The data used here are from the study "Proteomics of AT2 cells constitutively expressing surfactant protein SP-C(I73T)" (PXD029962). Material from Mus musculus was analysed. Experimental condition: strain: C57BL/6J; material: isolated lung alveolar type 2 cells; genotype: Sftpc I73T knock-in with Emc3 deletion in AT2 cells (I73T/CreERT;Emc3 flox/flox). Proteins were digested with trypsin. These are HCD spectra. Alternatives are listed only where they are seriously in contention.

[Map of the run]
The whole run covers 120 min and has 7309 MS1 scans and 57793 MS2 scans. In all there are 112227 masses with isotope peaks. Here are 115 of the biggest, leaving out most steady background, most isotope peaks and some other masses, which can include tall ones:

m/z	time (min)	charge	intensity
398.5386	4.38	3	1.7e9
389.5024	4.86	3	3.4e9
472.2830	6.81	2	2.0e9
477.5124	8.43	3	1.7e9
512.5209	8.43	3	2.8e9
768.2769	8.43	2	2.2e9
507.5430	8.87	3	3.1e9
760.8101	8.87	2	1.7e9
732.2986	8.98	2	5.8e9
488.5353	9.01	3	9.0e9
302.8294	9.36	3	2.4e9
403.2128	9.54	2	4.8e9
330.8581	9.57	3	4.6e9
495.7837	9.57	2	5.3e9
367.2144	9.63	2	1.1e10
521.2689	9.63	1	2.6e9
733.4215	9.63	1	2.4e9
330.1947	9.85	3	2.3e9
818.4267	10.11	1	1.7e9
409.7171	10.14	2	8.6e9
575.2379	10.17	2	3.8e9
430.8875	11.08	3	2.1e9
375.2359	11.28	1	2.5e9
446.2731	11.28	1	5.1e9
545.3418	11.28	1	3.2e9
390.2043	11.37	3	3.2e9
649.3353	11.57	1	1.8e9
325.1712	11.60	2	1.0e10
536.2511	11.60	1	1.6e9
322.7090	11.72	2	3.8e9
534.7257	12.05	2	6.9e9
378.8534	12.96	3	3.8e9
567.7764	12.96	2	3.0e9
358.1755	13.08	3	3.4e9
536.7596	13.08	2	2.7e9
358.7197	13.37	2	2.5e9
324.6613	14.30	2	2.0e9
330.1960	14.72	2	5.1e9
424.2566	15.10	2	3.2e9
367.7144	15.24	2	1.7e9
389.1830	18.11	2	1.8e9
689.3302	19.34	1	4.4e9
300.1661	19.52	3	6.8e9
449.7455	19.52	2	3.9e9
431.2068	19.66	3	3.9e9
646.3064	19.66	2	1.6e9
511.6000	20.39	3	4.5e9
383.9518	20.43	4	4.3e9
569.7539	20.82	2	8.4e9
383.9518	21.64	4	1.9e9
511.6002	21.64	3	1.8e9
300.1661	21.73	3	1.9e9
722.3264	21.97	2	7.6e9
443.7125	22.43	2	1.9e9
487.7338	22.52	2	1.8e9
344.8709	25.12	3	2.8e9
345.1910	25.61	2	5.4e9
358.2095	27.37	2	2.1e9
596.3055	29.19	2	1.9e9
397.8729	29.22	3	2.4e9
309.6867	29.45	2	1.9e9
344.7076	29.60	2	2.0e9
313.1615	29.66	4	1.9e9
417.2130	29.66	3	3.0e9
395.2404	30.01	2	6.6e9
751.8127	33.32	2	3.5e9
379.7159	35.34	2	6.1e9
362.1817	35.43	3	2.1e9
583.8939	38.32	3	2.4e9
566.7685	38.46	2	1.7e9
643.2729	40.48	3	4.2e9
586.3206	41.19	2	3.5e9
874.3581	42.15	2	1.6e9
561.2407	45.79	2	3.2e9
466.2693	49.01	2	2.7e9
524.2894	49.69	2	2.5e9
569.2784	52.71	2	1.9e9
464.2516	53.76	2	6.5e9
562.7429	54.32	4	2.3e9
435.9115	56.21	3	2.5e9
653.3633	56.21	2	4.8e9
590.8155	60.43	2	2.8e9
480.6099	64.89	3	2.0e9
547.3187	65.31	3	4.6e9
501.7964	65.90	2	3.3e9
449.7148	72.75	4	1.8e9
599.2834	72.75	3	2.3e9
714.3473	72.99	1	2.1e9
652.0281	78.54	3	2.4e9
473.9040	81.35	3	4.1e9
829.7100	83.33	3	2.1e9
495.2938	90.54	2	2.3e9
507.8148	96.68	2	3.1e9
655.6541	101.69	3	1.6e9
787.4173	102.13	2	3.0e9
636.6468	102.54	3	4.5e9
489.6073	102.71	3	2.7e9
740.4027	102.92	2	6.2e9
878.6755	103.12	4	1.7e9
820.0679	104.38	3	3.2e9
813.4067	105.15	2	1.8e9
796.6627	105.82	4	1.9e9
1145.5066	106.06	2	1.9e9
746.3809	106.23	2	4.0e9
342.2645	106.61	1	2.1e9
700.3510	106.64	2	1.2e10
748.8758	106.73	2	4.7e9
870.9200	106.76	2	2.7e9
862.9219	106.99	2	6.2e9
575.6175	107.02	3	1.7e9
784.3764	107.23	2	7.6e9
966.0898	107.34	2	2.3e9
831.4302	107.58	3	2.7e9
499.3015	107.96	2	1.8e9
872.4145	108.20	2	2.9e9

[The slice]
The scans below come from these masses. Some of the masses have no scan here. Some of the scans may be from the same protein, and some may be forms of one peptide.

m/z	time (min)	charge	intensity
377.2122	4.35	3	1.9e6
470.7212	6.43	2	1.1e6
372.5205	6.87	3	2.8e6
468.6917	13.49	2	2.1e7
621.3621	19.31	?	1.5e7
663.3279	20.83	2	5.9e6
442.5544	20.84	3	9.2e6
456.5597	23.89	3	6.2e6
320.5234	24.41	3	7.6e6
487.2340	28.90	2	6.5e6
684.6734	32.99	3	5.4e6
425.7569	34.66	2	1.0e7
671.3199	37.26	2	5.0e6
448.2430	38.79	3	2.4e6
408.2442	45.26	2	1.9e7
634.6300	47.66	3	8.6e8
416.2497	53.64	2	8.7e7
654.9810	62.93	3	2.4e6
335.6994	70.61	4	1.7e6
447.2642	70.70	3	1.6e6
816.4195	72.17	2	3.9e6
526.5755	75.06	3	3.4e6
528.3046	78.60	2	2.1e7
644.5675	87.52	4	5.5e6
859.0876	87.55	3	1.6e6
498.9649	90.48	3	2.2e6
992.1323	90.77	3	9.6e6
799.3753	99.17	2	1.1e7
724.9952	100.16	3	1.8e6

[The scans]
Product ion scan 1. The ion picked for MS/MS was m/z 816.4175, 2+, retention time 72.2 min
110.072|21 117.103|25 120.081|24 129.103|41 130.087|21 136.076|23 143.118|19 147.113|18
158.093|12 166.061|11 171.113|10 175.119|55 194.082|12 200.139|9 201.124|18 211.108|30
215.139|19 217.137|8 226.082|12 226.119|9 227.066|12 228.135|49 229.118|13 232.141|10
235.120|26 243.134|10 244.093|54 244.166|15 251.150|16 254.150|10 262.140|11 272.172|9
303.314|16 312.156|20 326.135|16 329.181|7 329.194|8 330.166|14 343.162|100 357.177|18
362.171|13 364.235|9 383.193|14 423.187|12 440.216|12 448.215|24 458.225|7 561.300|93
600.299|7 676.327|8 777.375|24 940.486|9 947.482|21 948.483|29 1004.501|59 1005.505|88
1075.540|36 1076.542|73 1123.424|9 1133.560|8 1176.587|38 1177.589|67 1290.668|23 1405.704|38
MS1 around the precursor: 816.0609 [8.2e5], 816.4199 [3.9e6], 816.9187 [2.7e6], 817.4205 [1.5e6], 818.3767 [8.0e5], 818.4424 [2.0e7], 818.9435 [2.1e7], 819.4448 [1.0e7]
Matches: {"VQDLTAGGITDIGSER": "very strong"}
Peaks accounted for: y1 175.119, y4 448.215, y5 561.300, y6 676.327, y7 777.375, y9 947.482, y10 1004.501, y11 1075.540, y12 1176.587, b2 228.135, b3 343.162, y1-NH3 158.093, b2-NH3 211.108, b3-NH3 326.135, a2 200.139, int. DLT-H2O 312.156, int. GGIT 329.181, int. DLT 330.166, int. QDL 357.177, int. QDLT 458.225

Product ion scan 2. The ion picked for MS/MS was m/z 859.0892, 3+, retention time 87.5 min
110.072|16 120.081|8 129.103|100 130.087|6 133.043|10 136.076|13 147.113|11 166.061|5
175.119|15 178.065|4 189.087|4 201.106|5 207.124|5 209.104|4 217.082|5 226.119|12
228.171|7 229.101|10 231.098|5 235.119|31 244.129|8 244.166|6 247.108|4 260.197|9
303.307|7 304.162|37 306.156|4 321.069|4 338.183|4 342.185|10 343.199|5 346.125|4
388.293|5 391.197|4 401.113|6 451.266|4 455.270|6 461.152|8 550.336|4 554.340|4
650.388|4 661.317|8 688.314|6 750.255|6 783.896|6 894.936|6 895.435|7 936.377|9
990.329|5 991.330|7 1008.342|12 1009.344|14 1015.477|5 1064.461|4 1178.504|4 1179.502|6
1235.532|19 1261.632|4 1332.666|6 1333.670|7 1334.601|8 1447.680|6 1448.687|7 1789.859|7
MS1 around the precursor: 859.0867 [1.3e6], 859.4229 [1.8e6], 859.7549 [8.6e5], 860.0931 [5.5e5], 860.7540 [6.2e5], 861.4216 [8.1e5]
Matches: {"VKDTEDVPMILVGNKC(cam)DLEDER": "very strong"}
Peaks accounted for: y1 175.119, y2 304.162, y5 661.317, y7 936.377, y8 1064.461, y9 1178.504, y10 1235.532, y11 1334.601, y12 1447.680, y15++ 894.936, b2 228.171, b3 343.199, b6 688.314, b9 1015.477, int. PMI 342.185, int. DTE 346.125, int. PMIL 455.270, int. DTED 461.152, int. PMILV 554.340, immonium C(cam) 133.043, y15++ M+1 895.435, y12 M+1 1448.687

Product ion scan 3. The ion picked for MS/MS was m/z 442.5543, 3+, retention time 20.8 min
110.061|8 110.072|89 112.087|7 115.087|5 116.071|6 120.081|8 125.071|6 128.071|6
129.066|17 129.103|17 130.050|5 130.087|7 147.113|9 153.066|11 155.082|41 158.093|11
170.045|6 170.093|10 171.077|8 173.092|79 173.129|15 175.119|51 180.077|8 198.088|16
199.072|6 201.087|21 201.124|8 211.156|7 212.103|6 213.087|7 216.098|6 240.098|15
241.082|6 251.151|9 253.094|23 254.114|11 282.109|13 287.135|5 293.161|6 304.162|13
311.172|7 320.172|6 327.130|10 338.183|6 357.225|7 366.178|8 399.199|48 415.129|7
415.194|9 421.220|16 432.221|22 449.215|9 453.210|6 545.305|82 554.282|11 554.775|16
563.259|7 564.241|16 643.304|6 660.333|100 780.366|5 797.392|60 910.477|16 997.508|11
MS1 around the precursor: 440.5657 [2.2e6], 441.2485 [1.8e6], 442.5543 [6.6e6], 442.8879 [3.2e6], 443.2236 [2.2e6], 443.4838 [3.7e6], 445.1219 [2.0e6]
Matches: {"AEQSLHDLQER": "very strong"}
Peaks accounted for: y1 175.119, y2 304.162, y3 432.221, y4 545.305, y5 660.333, y6 797.392, y6++ 399.199, y7 910.477, y8 997.508, b2 201.087, y1-NH3 158.093, y2-NH3 287.135, y3-NH3 415.194, y5-NH3 643.304, y6-NH3 780.366, y9-H2O++ 554.282, y9-NH3++ 554.775, a2 173.092, int. SL-CO 173.129, int. QS-H2O 198.088, int. SL 201.124, int. QS 216.098, int. LH 251.151, int. HD 253.094, int. SLH-H2O 320.172, int. SLH 338.183, int. LHD 366.178, int. SLHD 453.210, immonium H 110.072, immonium R-NH3 112.087

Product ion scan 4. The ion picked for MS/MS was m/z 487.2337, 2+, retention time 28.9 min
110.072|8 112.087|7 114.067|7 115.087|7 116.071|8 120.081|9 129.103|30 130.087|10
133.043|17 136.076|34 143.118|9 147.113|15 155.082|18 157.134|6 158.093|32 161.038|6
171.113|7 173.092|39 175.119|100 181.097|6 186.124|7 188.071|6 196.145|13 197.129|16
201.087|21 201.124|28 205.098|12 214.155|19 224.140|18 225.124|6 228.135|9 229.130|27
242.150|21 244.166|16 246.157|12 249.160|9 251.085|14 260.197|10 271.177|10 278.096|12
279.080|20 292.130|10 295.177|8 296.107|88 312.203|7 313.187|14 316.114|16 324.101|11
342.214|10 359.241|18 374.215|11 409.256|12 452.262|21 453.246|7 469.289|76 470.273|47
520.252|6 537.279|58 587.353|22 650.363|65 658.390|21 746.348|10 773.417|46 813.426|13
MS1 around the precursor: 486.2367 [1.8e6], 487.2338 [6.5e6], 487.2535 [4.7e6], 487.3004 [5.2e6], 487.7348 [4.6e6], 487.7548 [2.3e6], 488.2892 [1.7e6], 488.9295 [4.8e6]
Matches: {"C(cam)YIYQAR": "very strong"}
Peaks accounted for: y1 175.119, y2 246.157, y3 374.215, y4 537.279, y5 650.363, y6 813.426, b2 324.101, y1-NH3 158.093, y2-NH3 229.130, y4-NH3 520.252, a1 133.043, a2 296.107, immonium R-NH3 112.087, immonium Y 136.076

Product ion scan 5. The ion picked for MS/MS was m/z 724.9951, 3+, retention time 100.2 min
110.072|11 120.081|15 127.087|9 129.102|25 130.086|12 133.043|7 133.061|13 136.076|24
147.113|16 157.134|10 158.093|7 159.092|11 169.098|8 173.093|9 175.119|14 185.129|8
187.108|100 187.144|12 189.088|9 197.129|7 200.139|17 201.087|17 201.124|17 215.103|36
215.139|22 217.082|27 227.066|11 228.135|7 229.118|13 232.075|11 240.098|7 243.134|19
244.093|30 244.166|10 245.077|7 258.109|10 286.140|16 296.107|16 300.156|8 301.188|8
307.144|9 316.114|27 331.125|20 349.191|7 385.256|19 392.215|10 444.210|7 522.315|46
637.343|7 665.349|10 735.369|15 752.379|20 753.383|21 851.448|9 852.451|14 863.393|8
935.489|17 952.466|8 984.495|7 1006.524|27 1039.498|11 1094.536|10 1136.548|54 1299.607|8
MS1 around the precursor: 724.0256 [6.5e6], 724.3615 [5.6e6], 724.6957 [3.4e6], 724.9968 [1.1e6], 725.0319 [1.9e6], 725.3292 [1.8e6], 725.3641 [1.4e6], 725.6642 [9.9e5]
Matches: {"DVAEDLAC(cam)YPSWEDHPLR": "very strong"}
Peaks accounted for: y1 175.119, y3 385.256, y4 522.315, y5 637.343, y7 952.466, y8 1039.498, y9 1136.548, y10 1299.607, b2 215.103, b3 286.140, y1-NH3 158.093, a2 187.108, int. VAE 300.156, int. AED 316.114, immonium H 110.072, immonium C(cam) 133.043, immonium Y 136.076, immonium W 159.092
Probably mixed in: ELVSSTVSGAQEMVSSSVSSAK (3+, m/z 724.03): y1 147.113, b2 243.134, y4 392.215, y7 665.349, y8 752.379, y9 851.448

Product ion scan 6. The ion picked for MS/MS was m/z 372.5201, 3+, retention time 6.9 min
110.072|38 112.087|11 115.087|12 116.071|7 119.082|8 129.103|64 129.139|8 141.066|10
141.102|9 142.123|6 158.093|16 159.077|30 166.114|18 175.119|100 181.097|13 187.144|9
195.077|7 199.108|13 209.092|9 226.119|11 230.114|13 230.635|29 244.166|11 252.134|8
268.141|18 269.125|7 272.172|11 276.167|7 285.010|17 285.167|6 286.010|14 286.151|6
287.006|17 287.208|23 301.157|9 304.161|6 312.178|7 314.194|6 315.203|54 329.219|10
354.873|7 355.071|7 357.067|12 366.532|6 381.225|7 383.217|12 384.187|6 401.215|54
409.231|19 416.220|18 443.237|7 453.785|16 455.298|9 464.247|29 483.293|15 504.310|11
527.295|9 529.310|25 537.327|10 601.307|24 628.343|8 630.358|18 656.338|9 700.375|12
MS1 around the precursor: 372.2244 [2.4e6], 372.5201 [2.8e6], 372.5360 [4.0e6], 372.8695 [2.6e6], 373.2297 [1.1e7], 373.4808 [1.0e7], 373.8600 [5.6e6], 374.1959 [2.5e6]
Matches: {"DATQVHSTTR": "very strong"}
Peaks accounted for: y1 175.119, y2 276.167, y4 464.247, y5 601.307, y5++ 301.157, y6 700.375, y1-NH3 158.093, a2 159.077, immonium H 110.072, immonium R-NH3 112.087

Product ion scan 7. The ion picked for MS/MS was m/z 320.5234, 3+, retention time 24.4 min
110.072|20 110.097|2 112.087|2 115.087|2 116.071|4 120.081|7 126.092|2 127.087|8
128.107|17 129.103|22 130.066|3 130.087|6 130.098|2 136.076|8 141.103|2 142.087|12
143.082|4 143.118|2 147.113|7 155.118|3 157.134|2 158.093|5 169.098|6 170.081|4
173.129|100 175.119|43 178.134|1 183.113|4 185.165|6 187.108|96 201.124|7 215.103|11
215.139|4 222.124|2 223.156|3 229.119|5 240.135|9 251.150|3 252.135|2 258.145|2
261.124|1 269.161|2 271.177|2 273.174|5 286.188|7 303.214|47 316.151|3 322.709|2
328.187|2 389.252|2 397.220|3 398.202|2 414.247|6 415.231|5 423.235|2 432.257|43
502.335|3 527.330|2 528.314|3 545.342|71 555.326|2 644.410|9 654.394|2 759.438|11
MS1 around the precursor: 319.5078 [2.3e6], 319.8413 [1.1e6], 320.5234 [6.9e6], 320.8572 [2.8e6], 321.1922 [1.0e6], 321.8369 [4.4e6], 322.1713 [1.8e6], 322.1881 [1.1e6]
Matches: {"SIDVIEKR": "very strong"}
Peaks accounted for: y1 175.119, y2 303.214, y3 432.257, y4 545.342, y4++ 273.174, y5 644.410, y5++ 322.709, y6 759.438, b2 201.124, b3 316.151, y1-NH3 158.093, y2-NH3 286.188, y3-H2O 414.247, y3-NH3 415.231, y4-H2O 527.330, y4-NH3 528.314, b2-H2O 183.113, a2 173.129, int. DV-CO 187.108, int. DV 215.103, int. ID 229.119, int. EK-H2O 240.135, int. EK 258.145, int. IDV 328.187, immonium R-NH3 112.087

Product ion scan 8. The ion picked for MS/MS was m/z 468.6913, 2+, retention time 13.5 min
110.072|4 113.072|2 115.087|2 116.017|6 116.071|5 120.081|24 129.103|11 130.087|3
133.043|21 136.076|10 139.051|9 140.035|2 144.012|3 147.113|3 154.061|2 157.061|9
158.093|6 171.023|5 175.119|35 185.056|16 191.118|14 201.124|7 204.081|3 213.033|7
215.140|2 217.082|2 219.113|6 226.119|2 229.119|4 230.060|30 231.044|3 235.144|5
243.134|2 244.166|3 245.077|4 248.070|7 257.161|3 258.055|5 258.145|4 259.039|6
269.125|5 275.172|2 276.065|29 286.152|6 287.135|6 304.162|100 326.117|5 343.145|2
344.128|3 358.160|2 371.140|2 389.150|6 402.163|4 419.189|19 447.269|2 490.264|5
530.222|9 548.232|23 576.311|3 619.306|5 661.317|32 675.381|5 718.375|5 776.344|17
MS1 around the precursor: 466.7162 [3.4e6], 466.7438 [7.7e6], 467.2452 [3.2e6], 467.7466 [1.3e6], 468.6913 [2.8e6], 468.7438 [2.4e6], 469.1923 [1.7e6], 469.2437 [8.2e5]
Against scan 2, this peptide measures about 1638.88 Da lighter. Recurring here: that scan's y1, y2 and y5.
Matches: {"C(cam)DLEDER": "very strong"}
Peaks accounted for: y1 175.119, y2 304.162, y3 419.189, y4 548.232, y5 661.317, y6 776.344, b2 276.065, b3 389.150, y1-NH3 158.093, y2-H2O 286.152, y2-NH3 287.135, y3-NH3 402.163, y4-H2O 530.222, b2-H2O 258.055, b3-H2O 371.140, a1 133.043, a2 248.070, int. DL-CO 201.124, int. LE-CO 215.140, int. ED-CO 217.082, int. DL 229.119, int. LE 243.134, int. ED 245.077, int. DLE 358.160

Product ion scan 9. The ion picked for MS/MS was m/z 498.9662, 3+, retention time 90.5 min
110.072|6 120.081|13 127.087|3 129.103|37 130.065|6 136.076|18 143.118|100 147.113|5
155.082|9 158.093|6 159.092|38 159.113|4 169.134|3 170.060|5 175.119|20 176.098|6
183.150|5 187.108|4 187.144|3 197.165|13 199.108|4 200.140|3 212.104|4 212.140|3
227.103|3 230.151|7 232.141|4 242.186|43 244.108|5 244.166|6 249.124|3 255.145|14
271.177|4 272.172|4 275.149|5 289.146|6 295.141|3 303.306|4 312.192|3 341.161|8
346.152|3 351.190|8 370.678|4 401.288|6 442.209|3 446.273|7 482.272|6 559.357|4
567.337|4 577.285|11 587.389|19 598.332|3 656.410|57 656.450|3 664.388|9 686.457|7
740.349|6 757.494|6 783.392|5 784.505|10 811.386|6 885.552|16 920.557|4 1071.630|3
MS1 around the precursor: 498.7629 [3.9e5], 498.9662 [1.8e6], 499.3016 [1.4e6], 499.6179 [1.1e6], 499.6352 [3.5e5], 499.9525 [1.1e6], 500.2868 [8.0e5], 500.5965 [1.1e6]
Matches: {"(cam)-LVPGWTKPITIGR": "moderate"}
Peaks accounted for: y1 175.119, y2 232.141, y4 446.273, y5 559.357, y6 656.410, y7 784.505, y8 885.552, y9 1071.630, y1-NH3 158.093, y5-H2O++ 271.177, a1 143.118, a2 242.186, int. PG-CO 127.087, int. PG 155.082, int. TK-H2O 212.140, int. TK 230.151, int. GW 244.108, int. PIT 312.192, int. PGW 341.161, int. PGWT 442.209, immonium W 159.092

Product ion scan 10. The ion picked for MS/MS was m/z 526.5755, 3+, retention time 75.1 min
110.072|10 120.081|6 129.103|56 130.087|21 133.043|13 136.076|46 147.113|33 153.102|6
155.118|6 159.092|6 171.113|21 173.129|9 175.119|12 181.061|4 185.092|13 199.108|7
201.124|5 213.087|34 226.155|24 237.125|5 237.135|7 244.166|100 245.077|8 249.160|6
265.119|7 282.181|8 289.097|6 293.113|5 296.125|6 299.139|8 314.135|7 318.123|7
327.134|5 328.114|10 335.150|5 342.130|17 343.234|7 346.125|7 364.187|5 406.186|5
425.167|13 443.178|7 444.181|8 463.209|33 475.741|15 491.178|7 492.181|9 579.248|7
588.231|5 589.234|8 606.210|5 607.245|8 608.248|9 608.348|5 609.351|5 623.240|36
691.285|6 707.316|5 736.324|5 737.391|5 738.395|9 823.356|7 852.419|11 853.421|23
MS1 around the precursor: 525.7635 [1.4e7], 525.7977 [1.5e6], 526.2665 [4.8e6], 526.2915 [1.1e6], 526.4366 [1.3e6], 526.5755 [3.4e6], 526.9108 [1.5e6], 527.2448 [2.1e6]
Matches: {"VSLYYESLC(cam)GAC(cam)R": "very strong"}
Peaks accounted for: y1 175.119, y2 335.150, y3 406.186, y4 463.209, y5 623.240, y6 736.324, y7 823.356, y2-NH3 318.123, y5-NH3 606.210, b3-H2O 282.181, int. C(cam)GA 289.097, int. SLY 364.187, immonium C(cam) 133.043, immonium Y 136.076

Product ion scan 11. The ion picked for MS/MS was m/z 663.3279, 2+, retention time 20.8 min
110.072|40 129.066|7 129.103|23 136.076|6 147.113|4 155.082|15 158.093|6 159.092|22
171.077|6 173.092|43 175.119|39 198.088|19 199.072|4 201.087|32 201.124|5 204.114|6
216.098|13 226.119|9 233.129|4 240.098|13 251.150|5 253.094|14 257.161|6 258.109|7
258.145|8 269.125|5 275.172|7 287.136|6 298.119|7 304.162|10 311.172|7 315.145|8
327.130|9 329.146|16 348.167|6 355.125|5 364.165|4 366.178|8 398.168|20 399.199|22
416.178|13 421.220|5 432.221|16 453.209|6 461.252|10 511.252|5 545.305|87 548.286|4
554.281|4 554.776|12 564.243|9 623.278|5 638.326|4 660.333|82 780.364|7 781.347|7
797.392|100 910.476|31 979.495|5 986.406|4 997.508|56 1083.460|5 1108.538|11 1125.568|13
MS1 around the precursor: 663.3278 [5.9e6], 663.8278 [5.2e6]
Same neutral mass as scan 3, at another charge and at about the same time. The peaks in common include scan 3's y2, y3, y4, y5, y6, y6++, y7 and y8.
Matches: {"AEQSLHDLQER": "very strong"}
Peaks accounted for: y1 175.119, y2 304.162, y3 432.221, y4 545.305, y5 660.333, y6 797.392, y6++ 399.199, y7 910.476, y8 997.508, y9 1125.568, b2 201.087, b3 329.146, b4 416.178, b7 781.347, y1-NH3 158.093, y2-NH3 287.136, y6-NH3 780.364, y8-H2O 979.495, y9-NH3 1108.538, y9-H2O++ 554.281, y9-NH3++ 554.776, b4-H2O 398.168, b5-H2O 511.252, a2 173.092, int. QS-H2O 198.088, int. SL 201.124, int. QS 216.098, int. EQ-H2O 240.098, int. LH 251.150, int. HD 253.094, int. EQ 258.109, int. LHD 366.178, int. SLHD 453.209, immonium H 110.072

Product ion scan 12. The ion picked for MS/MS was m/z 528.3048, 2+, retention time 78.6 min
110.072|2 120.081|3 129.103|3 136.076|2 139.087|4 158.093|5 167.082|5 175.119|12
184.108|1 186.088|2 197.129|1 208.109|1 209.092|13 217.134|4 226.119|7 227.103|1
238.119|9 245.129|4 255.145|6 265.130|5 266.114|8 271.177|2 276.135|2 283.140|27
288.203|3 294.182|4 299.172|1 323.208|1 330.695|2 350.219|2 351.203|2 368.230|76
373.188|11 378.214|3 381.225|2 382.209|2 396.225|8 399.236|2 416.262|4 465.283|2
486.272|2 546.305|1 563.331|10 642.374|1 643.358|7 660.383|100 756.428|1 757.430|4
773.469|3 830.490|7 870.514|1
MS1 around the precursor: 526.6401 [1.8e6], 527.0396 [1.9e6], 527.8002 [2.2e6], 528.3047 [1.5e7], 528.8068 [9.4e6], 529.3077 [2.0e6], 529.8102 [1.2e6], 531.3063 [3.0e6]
Matches: {"NAPLEIRSR": "strong"}
Peaks accounted for: y1 175.119, y5 660.383, y5++ 330.695, y6 773.469, y7 870.514, b2 186.088, b3 283.140, b4 396.225, y2-NH3 245.129, y5-H2O 642.374, y5-NH3 643.358, y6-NH3 756.428, b3-H2O 265.130, b3-NH3 266.114, b4-H2O 378.214, a2 158.093, a3 255.145, a4 368.230, int. EIR-H2O 381.225, int. EIR 399.236, int. EIRS 486.272

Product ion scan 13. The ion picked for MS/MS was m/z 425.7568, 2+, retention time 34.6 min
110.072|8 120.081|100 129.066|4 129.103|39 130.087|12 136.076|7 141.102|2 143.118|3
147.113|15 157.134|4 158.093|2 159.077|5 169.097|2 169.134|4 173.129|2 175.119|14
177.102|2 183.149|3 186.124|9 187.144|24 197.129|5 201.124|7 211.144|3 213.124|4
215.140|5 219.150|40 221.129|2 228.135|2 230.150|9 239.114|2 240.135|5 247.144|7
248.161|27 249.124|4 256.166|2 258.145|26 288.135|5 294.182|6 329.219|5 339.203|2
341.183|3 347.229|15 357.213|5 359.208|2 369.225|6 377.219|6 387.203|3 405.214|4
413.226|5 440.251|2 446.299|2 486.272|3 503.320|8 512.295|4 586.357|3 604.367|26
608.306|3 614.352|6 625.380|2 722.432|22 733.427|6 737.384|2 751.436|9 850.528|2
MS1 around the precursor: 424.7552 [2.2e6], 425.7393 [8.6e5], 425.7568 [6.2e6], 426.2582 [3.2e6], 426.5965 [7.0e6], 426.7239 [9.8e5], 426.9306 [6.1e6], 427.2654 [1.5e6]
Matches: {"VFTGVVTK": "very strong"}
Peaks accounted for: y1 147.113, y2 248.161, y3 347.229, y4 446.299, y5 503.320, y6 604.367, y7 751.436, b2 247.144, b4 405.214, y1-H2O 129.103, y1-NH3 130.087, y2-H2O 230.150, y3-H2O 329.219, y4-NH3++ 215.140, y6-H2O 586.357, y7-H2O 733.427, b4-H2O 387.203, b5-H2O 486.272, a2 219.150, a4 377.219, int. TG 159.077, int. VT-CO 173.129, int. VT 201.124, int. FT-CO 221.129, int. TGV-H2O 240.135, int. FT 249.124, int. GVV 256.166, int. TGV 258.145, int. TGVV 357.213, immonium F 120.081

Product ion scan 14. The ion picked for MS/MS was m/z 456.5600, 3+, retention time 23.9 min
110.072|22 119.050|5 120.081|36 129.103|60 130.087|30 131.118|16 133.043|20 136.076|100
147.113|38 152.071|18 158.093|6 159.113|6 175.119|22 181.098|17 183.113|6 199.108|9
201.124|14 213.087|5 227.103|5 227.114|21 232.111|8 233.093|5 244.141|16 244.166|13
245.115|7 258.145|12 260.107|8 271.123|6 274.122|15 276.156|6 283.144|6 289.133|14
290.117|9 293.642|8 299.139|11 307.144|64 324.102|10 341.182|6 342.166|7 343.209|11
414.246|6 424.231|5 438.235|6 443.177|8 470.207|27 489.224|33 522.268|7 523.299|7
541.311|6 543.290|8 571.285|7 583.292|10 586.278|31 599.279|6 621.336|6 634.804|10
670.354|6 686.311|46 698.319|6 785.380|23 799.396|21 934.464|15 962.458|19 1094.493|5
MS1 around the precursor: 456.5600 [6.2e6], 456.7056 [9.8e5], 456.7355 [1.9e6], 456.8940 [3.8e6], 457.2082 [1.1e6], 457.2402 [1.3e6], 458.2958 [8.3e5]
Matches: {"VSRPTEDLYC(cam)K": "very strong"}
Peaks accounted for: y1 147.113, y2 307.144, y3 470.207, y4 583.292, y5 698.319, y10++ 634.804, b3 343.209, b5 541.311, b6 670.354, b7 785.380, y1-H2O 129.103, y1-NH3 130.087, y2-H2O 289.133, y2-NH3 290.117, b5-H2O 523.299, b9-H2O++ 522.268, a2 159.113, int. PTED 443.177, immonium C(cam) 133.043, immonium Y 136.076

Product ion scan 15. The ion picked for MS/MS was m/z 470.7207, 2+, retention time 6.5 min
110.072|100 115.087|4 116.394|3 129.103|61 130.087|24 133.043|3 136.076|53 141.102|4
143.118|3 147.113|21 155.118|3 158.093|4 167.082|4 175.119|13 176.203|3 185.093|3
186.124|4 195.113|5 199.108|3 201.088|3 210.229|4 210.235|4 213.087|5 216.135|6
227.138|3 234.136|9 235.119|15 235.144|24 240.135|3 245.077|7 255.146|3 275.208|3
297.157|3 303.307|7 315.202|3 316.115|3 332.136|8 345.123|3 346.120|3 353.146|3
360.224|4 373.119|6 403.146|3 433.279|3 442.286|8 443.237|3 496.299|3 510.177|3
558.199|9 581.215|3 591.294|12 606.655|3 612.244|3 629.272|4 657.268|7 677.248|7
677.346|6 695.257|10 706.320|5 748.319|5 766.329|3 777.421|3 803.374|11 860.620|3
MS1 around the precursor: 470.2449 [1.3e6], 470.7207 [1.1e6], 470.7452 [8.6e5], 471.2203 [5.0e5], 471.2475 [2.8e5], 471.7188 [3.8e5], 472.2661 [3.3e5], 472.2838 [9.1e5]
Matches: {"HPDC(cam)ANVK": "very strong"}
Peaks accounted for: y1 147.113, y3 360.224, y4++ 216.135, y5 591.294, y6 706.320, y7 803.374, b2 235.119, b4 510.177, b5 581.215, b6 695.257, y1-H2O 129.103, y1-NH3 130.087, b3-H2O 332.136, b6-H2O 677.248, int. PD-CO 185.093, int. PD 213.087, int. C(cam)AN 346.120, int. PDC(cam) 373.119, int. PDC(cam)AN 558.199, int. PDC(cam)ANV 657.268, immonium H 110.072, immonium C(cam) 133.043

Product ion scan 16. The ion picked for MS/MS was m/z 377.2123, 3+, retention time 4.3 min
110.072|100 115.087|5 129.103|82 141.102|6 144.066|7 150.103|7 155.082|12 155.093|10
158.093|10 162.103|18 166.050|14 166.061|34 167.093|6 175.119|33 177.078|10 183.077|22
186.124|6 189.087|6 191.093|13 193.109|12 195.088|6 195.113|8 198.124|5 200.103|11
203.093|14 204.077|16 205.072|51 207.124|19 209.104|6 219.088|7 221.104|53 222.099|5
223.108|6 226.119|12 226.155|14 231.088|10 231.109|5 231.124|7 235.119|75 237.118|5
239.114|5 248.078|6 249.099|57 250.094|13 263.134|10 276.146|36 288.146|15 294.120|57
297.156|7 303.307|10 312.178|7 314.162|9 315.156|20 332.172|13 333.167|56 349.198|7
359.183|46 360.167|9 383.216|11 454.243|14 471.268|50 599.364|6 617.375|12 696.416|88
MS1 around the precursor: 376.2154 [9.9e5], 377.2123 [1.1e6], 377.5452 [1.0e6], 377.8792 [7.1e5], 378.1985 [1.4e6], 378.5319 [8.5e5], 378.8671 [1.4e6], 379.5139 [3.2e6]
Matches: {"AQPHPKPQAR": "very strong"}
Peaks accounted for: y1 175.119, y4 471.268, y5 599.364, y6 696.416, b2 200.103, b3 297.156, y1-NH3 158.093, y4-NH3 454.243, b2-NH3 183.077, int. PHP 332.172, immonium H 110.072

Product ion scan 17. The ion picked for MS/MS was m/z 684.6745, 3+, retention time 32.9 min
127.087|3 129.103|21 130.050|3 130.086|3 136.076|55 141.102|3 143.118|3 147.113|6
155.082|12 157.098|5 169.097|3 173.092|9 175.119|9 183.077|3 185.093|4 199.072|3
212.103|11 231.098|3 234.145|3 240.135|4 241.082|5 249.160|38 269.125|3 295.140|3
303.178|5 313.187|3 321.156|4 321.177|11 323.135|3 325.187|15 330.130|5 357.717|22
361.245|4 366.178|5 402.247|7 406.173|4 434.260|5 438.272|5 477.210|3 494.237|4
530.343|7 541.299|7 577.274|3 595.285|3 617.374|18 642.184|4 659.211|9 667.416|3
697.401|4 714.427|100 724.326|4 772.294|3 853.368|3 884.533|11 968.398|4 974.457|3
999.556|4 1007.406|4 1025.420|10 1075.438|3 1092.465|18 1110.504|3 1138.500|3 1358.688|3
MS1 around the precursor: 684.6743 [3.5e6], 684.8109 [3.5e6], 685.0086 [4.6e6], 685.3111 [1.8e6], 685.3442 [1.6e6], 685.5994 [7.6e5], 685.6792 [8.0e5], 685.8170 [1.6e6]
Matches: {"EAPGPNGATEEDGIPSKVQR": "strong"}
Peaks accounted for: y1 175.119, y2 303.178, y3 402.247, y4 530.343, y5 617.374, y6 714.427, y6++ 357.717, y8 884.533, y9 999.556, y12 1358.688, y6-NH3 697.401, y8-NH3++ 434.260, b2-H2O 183.077, a2 173.092, int. GPN 269.125, int. PSK 313.187, int. PGPN 366.178, int. PGPNGA 494.237

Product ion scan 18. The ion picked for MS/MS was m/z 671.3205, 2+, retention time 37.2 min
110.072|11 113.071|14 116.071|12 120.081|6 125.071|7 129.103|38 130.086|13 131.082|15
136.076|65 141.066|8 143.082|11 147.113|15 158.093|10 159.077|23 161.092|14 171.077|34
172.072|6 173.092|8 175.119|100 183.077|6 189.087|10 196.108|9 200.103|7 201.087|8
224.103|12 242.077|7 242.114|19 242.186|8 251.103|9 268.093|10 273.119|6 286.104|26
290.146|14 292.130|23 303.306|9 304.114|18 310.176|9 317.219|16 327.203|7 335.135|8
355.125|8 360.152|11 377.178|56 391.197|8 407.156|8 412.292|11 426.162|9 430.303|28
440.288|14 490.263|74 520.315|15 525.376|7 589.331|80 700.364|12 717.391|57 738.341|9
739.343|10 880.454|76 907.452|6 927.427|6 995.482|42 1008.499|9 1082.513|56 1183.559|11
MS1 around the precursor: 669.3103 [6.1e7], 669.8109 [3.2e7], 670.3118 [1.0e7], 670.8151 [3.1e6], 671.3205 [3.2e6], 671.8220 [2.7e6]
Matches: {"ASTSDYQVISDR": "very strong"}
Peaks accounted for: y1 175.119, y2 290.146, y3 377.178, y4 490.263, y5 589.331, y6 717.391, y7 880.454, y8 995.482, y9 1082.513, y10 1183.559, b2 159.077, y1-NH3 158.093, y2-NH3 273.119, y3-NH3 360.152, y6-NH3 700.364, b2-H2O 141.066, b3-H2O 242.114, a2 131.082, int. ST-CO 161.092, int. ST-H2O 171.077, int. ST 189.087, int. TSD-H2O 286.104, int. YQ 292.130, int. TSD 304.114, int. YQV 391.197, int. DYQ 407.156, immonium Y 136.076

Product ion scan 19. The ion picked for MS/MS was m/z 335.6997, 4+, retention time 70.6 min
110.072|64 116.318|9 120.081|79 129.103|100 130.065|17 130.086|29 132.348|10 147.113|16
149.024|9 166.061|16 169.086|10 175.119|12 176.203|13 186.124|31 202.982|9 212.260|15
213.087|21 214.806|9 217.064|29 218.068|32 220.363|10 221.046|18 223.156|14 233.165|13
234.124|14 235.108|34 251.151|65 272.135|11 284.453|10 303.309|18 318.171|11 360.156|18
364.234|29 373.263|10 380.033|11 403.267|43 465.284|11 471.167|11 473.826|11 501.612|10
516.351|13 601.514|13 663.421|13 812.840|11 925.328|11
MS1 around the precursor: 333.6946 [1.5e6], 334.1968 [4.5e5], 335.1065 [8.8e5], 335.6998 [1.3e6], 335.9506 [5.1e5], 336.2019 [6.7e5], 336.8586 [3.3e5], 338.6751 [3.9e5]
Matches: {"IHLTPDFLAGKK": "very strong"}
Peaks accounted for: y1 147.113, y4 403.267, y5 516.351, y6 663.421, b2 251.151, b3 364.234, b4 465.284, y1-H2O 129.103, y1-NH3 130.086, a2 223.156, int. PDF 360.156, immonium H 110.072, immonium F 120.081

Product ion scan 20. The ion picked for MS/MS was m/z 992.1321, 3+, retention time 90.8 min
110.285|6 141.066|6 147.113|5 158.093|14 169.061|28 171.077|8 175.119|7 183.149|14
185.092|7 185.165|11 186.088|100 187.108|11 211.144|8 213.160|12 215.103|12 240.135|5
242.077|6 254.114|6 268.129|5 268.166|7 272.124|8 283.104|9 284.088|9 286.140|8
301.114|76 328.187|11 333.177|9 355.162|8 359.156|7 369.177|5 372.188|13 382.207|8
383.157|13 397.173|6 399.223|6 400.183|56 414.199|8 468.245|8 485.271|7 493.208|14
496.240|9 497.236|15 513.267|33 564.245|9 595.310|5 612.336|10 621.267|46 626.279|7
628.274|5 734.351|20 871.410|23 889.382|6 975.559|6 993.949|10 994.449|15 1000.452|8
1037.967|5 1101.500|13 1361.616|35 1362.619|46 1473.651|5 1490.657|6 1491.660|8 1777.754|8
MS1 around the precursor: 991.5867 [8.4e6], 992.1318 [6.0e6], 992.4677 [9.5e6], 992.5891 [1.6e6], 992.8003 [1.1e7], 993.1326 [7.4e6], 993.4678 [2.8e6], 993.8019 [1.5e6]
Matches: {"NADVLVSTTSPLGNDEPYTEHIGAC(cam)GEK": "very strong"}
Peaks accounted for: y1 147.113, y3 333.177, y4 493.208, y5 564.245, y6 621.267, y7 734.351, y8 871.410, y9 1000.452, y10 1101.500, y12 1361.616, y13 1490.657, y18++ 993.949, b2 186.088, b3 301.114, b4 400.183, b5 513.267, b6 612.336, b2-NH3 169.061, b3-H2O 283.104, b3-NH3 284.088, b4-NH3 383.157, b5-NH3 496.240, b6-NH3 595.310, a2 158.093, a4 372.188, a5 485.271, int. PL-CO 183.149, int. SP 185.092, int. VL-CO 185.165, int. VS 187.108, int. PL 211.144, int. VL 213.160, int. DV 215.103, int. PLG 268.166, int. ADV 286.140, int. DVL 328.187, int. PLGN 382.207, int. ADVL 399.223, int. PLGND 497.236, int. PLGNDE 626.279, int. PYTEH 628.274, y18++ M+1 994.449, y12 M+1 1362.619, y13 M+1 1491.660

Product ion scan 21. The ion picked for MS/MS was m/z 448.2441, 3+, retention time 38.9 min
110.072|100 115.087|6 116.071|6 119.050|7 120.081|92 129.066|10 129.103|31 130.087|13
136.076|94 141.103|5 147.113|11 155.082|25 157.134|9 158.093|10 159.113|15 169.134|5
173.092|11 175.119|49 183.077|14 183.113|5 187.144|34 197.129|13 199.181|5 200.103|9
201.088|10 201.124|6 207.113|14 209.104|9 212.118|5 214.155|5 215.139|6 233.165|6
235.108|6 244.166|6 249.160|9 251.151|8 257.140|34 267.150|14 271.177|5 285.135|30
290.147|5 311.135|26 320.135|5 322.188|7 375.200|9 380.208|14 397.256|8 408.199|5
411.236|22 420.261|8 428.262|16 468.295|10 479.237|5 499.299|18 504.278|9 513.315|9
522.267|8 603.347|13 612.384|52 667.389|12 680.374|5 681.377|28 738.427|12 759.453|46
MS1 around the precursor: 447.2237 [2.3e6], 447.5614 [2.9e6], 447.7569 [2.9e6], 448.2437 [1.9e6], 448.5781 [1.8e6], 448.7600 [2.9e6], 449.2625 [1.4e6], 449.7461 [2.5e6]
Matches: {"EAQLYAAQAHLK": "very strong"}
Peaks accounted for: y1 147.113, y3 397.256, y4 468.295, y6 667.389, y7 738.427, b2 201.088, y1-H2O 129.103, y1-NH3 130.087, b2-H2O 183.077, b3-H2O 311.135, a2 173.092, int. AHL 322.188, int. AQAH 408.199, immonium H 110.072, immonium Y 136.076

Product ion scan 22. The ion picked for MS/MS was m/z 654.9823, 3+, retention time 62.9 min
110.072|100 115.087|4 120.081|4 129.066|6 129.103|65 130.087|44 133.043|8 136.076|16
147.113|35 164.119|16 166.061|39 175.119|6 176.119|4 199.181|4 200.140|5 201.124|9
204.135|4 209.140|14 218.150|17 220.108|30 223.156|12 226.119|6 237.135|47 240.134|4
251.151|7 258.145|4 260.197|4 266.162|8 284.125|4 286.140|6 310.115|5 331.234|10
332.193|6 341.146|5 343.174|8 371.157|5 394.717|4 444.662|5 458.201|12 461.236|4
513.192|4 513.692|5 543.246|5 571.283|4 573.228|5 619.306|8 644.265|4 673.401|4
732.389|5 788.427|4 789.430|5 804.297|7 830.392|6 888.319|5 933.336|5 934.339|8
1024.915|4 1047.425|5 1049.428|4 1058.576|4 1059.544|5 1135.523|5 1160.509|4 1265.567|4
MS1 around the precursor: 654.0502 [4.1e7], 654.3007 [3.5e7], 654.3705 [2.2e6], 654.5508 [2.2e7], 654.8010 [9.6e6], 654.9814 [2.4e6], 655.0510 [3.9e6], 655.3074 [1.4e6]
Matches: {"SPADSLSSAAGASELSAEGAGK": "strong"}
Peaks accounted for: y1 147.113, y2 204.135, y4 332.193, y5 461.236, y7 619.306, y8 732.389, b4 371.157, y1-H2O 129.103, y1-NH3 130.087, y3-NH3 258.145

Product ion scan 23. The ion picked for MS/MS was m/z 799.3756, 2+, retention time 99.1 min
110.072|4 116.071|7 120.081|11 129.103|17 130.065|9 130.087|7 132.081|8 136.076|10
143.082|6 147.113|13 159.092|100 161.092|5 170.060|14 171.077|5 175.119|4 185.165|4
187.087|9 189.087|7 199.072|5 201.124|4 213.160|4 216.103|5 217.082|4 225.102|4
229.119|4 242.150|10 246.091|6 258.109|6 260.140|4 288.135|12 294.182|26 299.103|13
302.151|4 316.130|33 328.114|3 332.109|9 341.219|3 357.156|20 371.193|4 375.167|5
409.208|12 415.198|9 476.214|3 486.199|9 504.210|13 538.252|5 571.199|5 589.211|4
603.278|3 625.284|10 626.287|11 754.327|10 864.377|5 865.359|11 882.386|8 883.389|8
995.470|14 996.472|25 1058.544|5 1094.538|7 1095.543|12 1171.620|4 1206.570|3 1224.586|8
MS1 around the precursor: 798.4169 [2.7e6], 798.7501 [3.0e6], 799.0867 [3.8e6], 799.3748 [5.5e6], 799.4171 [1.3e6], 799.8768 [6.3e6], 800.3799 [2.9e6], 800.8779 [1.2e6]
Matches: {"STWEVIQESEDFK": "very strong"}
Peaks accounted for: y1 147.113, y2 294.182, y3 409.208, y4 538.252, y5 625.284, y6 754.327, y7 882.386, y8 995.470, y9 1094.538, b2 189.087, b3 375.167, b4 504.210, b5 603.278, y1-H2O 129.103, y1-NH3 130.087, y7-H2O 864.377, y7-NH3 865.359, b2-H2O 171.077, b3-H2O 357.156, b4-H2O 486.199, a2 161.092, a4 476.214, int. VI-CO 185.165, int. ES-H2O 199.072, int. EV-CO 201.124, int. VI 213.160, int. ES 217.082, int. EV 229.119, int. IQ 242.150, int. QE 258.109, int. TW-CO 260.140, int. TW 288.135, int. WE 316.130, int. SED 332.109, int. VIQ 341.219, int. IQE 371.193, int. WEV 415.198, immonium F 120.081, immonium W 159.092, y7 M+1 883.389

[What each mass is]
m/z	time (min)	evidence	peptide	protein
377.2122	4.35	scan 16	AQPHPKPQAR	Znf512
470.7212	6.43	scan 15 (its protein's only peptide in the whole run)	HPDC(cam)ANVK	Trip12 (rests on one peptide)
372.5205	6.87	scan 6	DATQVHSTTR	Irf2bp2
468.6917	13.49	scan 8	C(cam)DLEDER	Rap1a (or a close relative)
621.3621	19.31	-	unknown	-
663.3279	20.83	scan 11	AEQSLHDLQER	Stim1
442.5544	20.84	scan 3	AEQSLHDLQER	Stim1
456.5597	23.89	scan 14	VSRPTEDLYC(cam)K	Lama5
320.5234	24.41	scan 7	SIDVIEKR	Nasp
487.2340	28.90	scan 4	C(cam)YIYQAR	Myof (or a close relative)
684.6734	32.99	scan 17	EAPGPNGATEEDGIPSKVQR	Pcyt1a
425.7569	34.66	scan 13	VFTGVVTK	Ccar1
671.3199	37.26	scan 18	ASTSDYQVISDR	Nup35
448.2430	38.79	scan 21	EAQLYAAQAHLK	Nasp
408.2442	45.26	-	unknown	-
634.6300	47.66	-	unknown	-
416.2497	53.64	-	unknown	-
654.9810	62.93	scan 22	SPADSLSSAAGASELSAEGAGK	Irf2bp2
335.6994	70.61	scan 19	IHLTPDFLAGKK	Clca1
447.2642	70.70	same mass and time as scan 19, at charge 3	IHLTPDFLAGKK	Clca1
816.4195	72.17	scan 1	VQDLTAGGITDIGSER	Txlna
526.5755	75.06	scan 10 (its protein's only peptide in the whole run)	VSLYYESLC(cam)GAC(cam)R	Ifi30 (rests on one peptide)
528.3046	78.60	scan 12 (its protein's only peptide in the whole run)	NAPLEIRSR	Oit3 (rests on one peptide)
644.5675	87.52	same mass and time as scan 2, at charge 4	VKDTEDVPMILVGNKC(cam)DLEDER	Rap1a
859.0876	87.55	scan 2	VKDTEDVPMILVGNKC(cam)DLEDER	Rap1a
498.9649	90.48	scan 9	(cam)-LVPGWTKPITIGR (uncertain)	Idh2, if the peptide is right
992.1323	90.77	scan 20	NADVLVSTTSPLGNDEPYTEHIGAC(cam)GEK	Clca1
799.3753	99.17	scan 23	STWEVIQESEDFK	Clca1
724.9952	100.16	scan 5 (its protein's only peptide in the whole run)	DVAEDLAC(cam)YPSWEDHPLR	Tcaf2 (rests on one peptide)

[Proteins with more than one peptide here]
- Scans 2 and 8: 2 peptides of Ras-related protein Rap-1A (Rap1a, P62835). These scans cover residues 103-124 of its 184 residues. 1 of the peptides could also come from a close relative.
- Scans 6 and 22: 2 peptides of Interferon regulatory factor 2-binding protein 2 (Irf2bp2, E9Q1P8). These scans cover residues 250-271 and 426-435 of its 570 residues.
- Scans 7 and 21: 2 peptides of Nuclear autoantigenic sperm protein (Nasp, Q99MD9). These scans cover residues 522-533 and 596-603 of its 773 residues.
- Scans 19, 20 and 23: 3 peptides of Calcium-activated chloride channel regulator 1 (Clca1, Q9D7Z6). These scans cover residues 101-128, 132-143 and 272-284 of its 913 residues.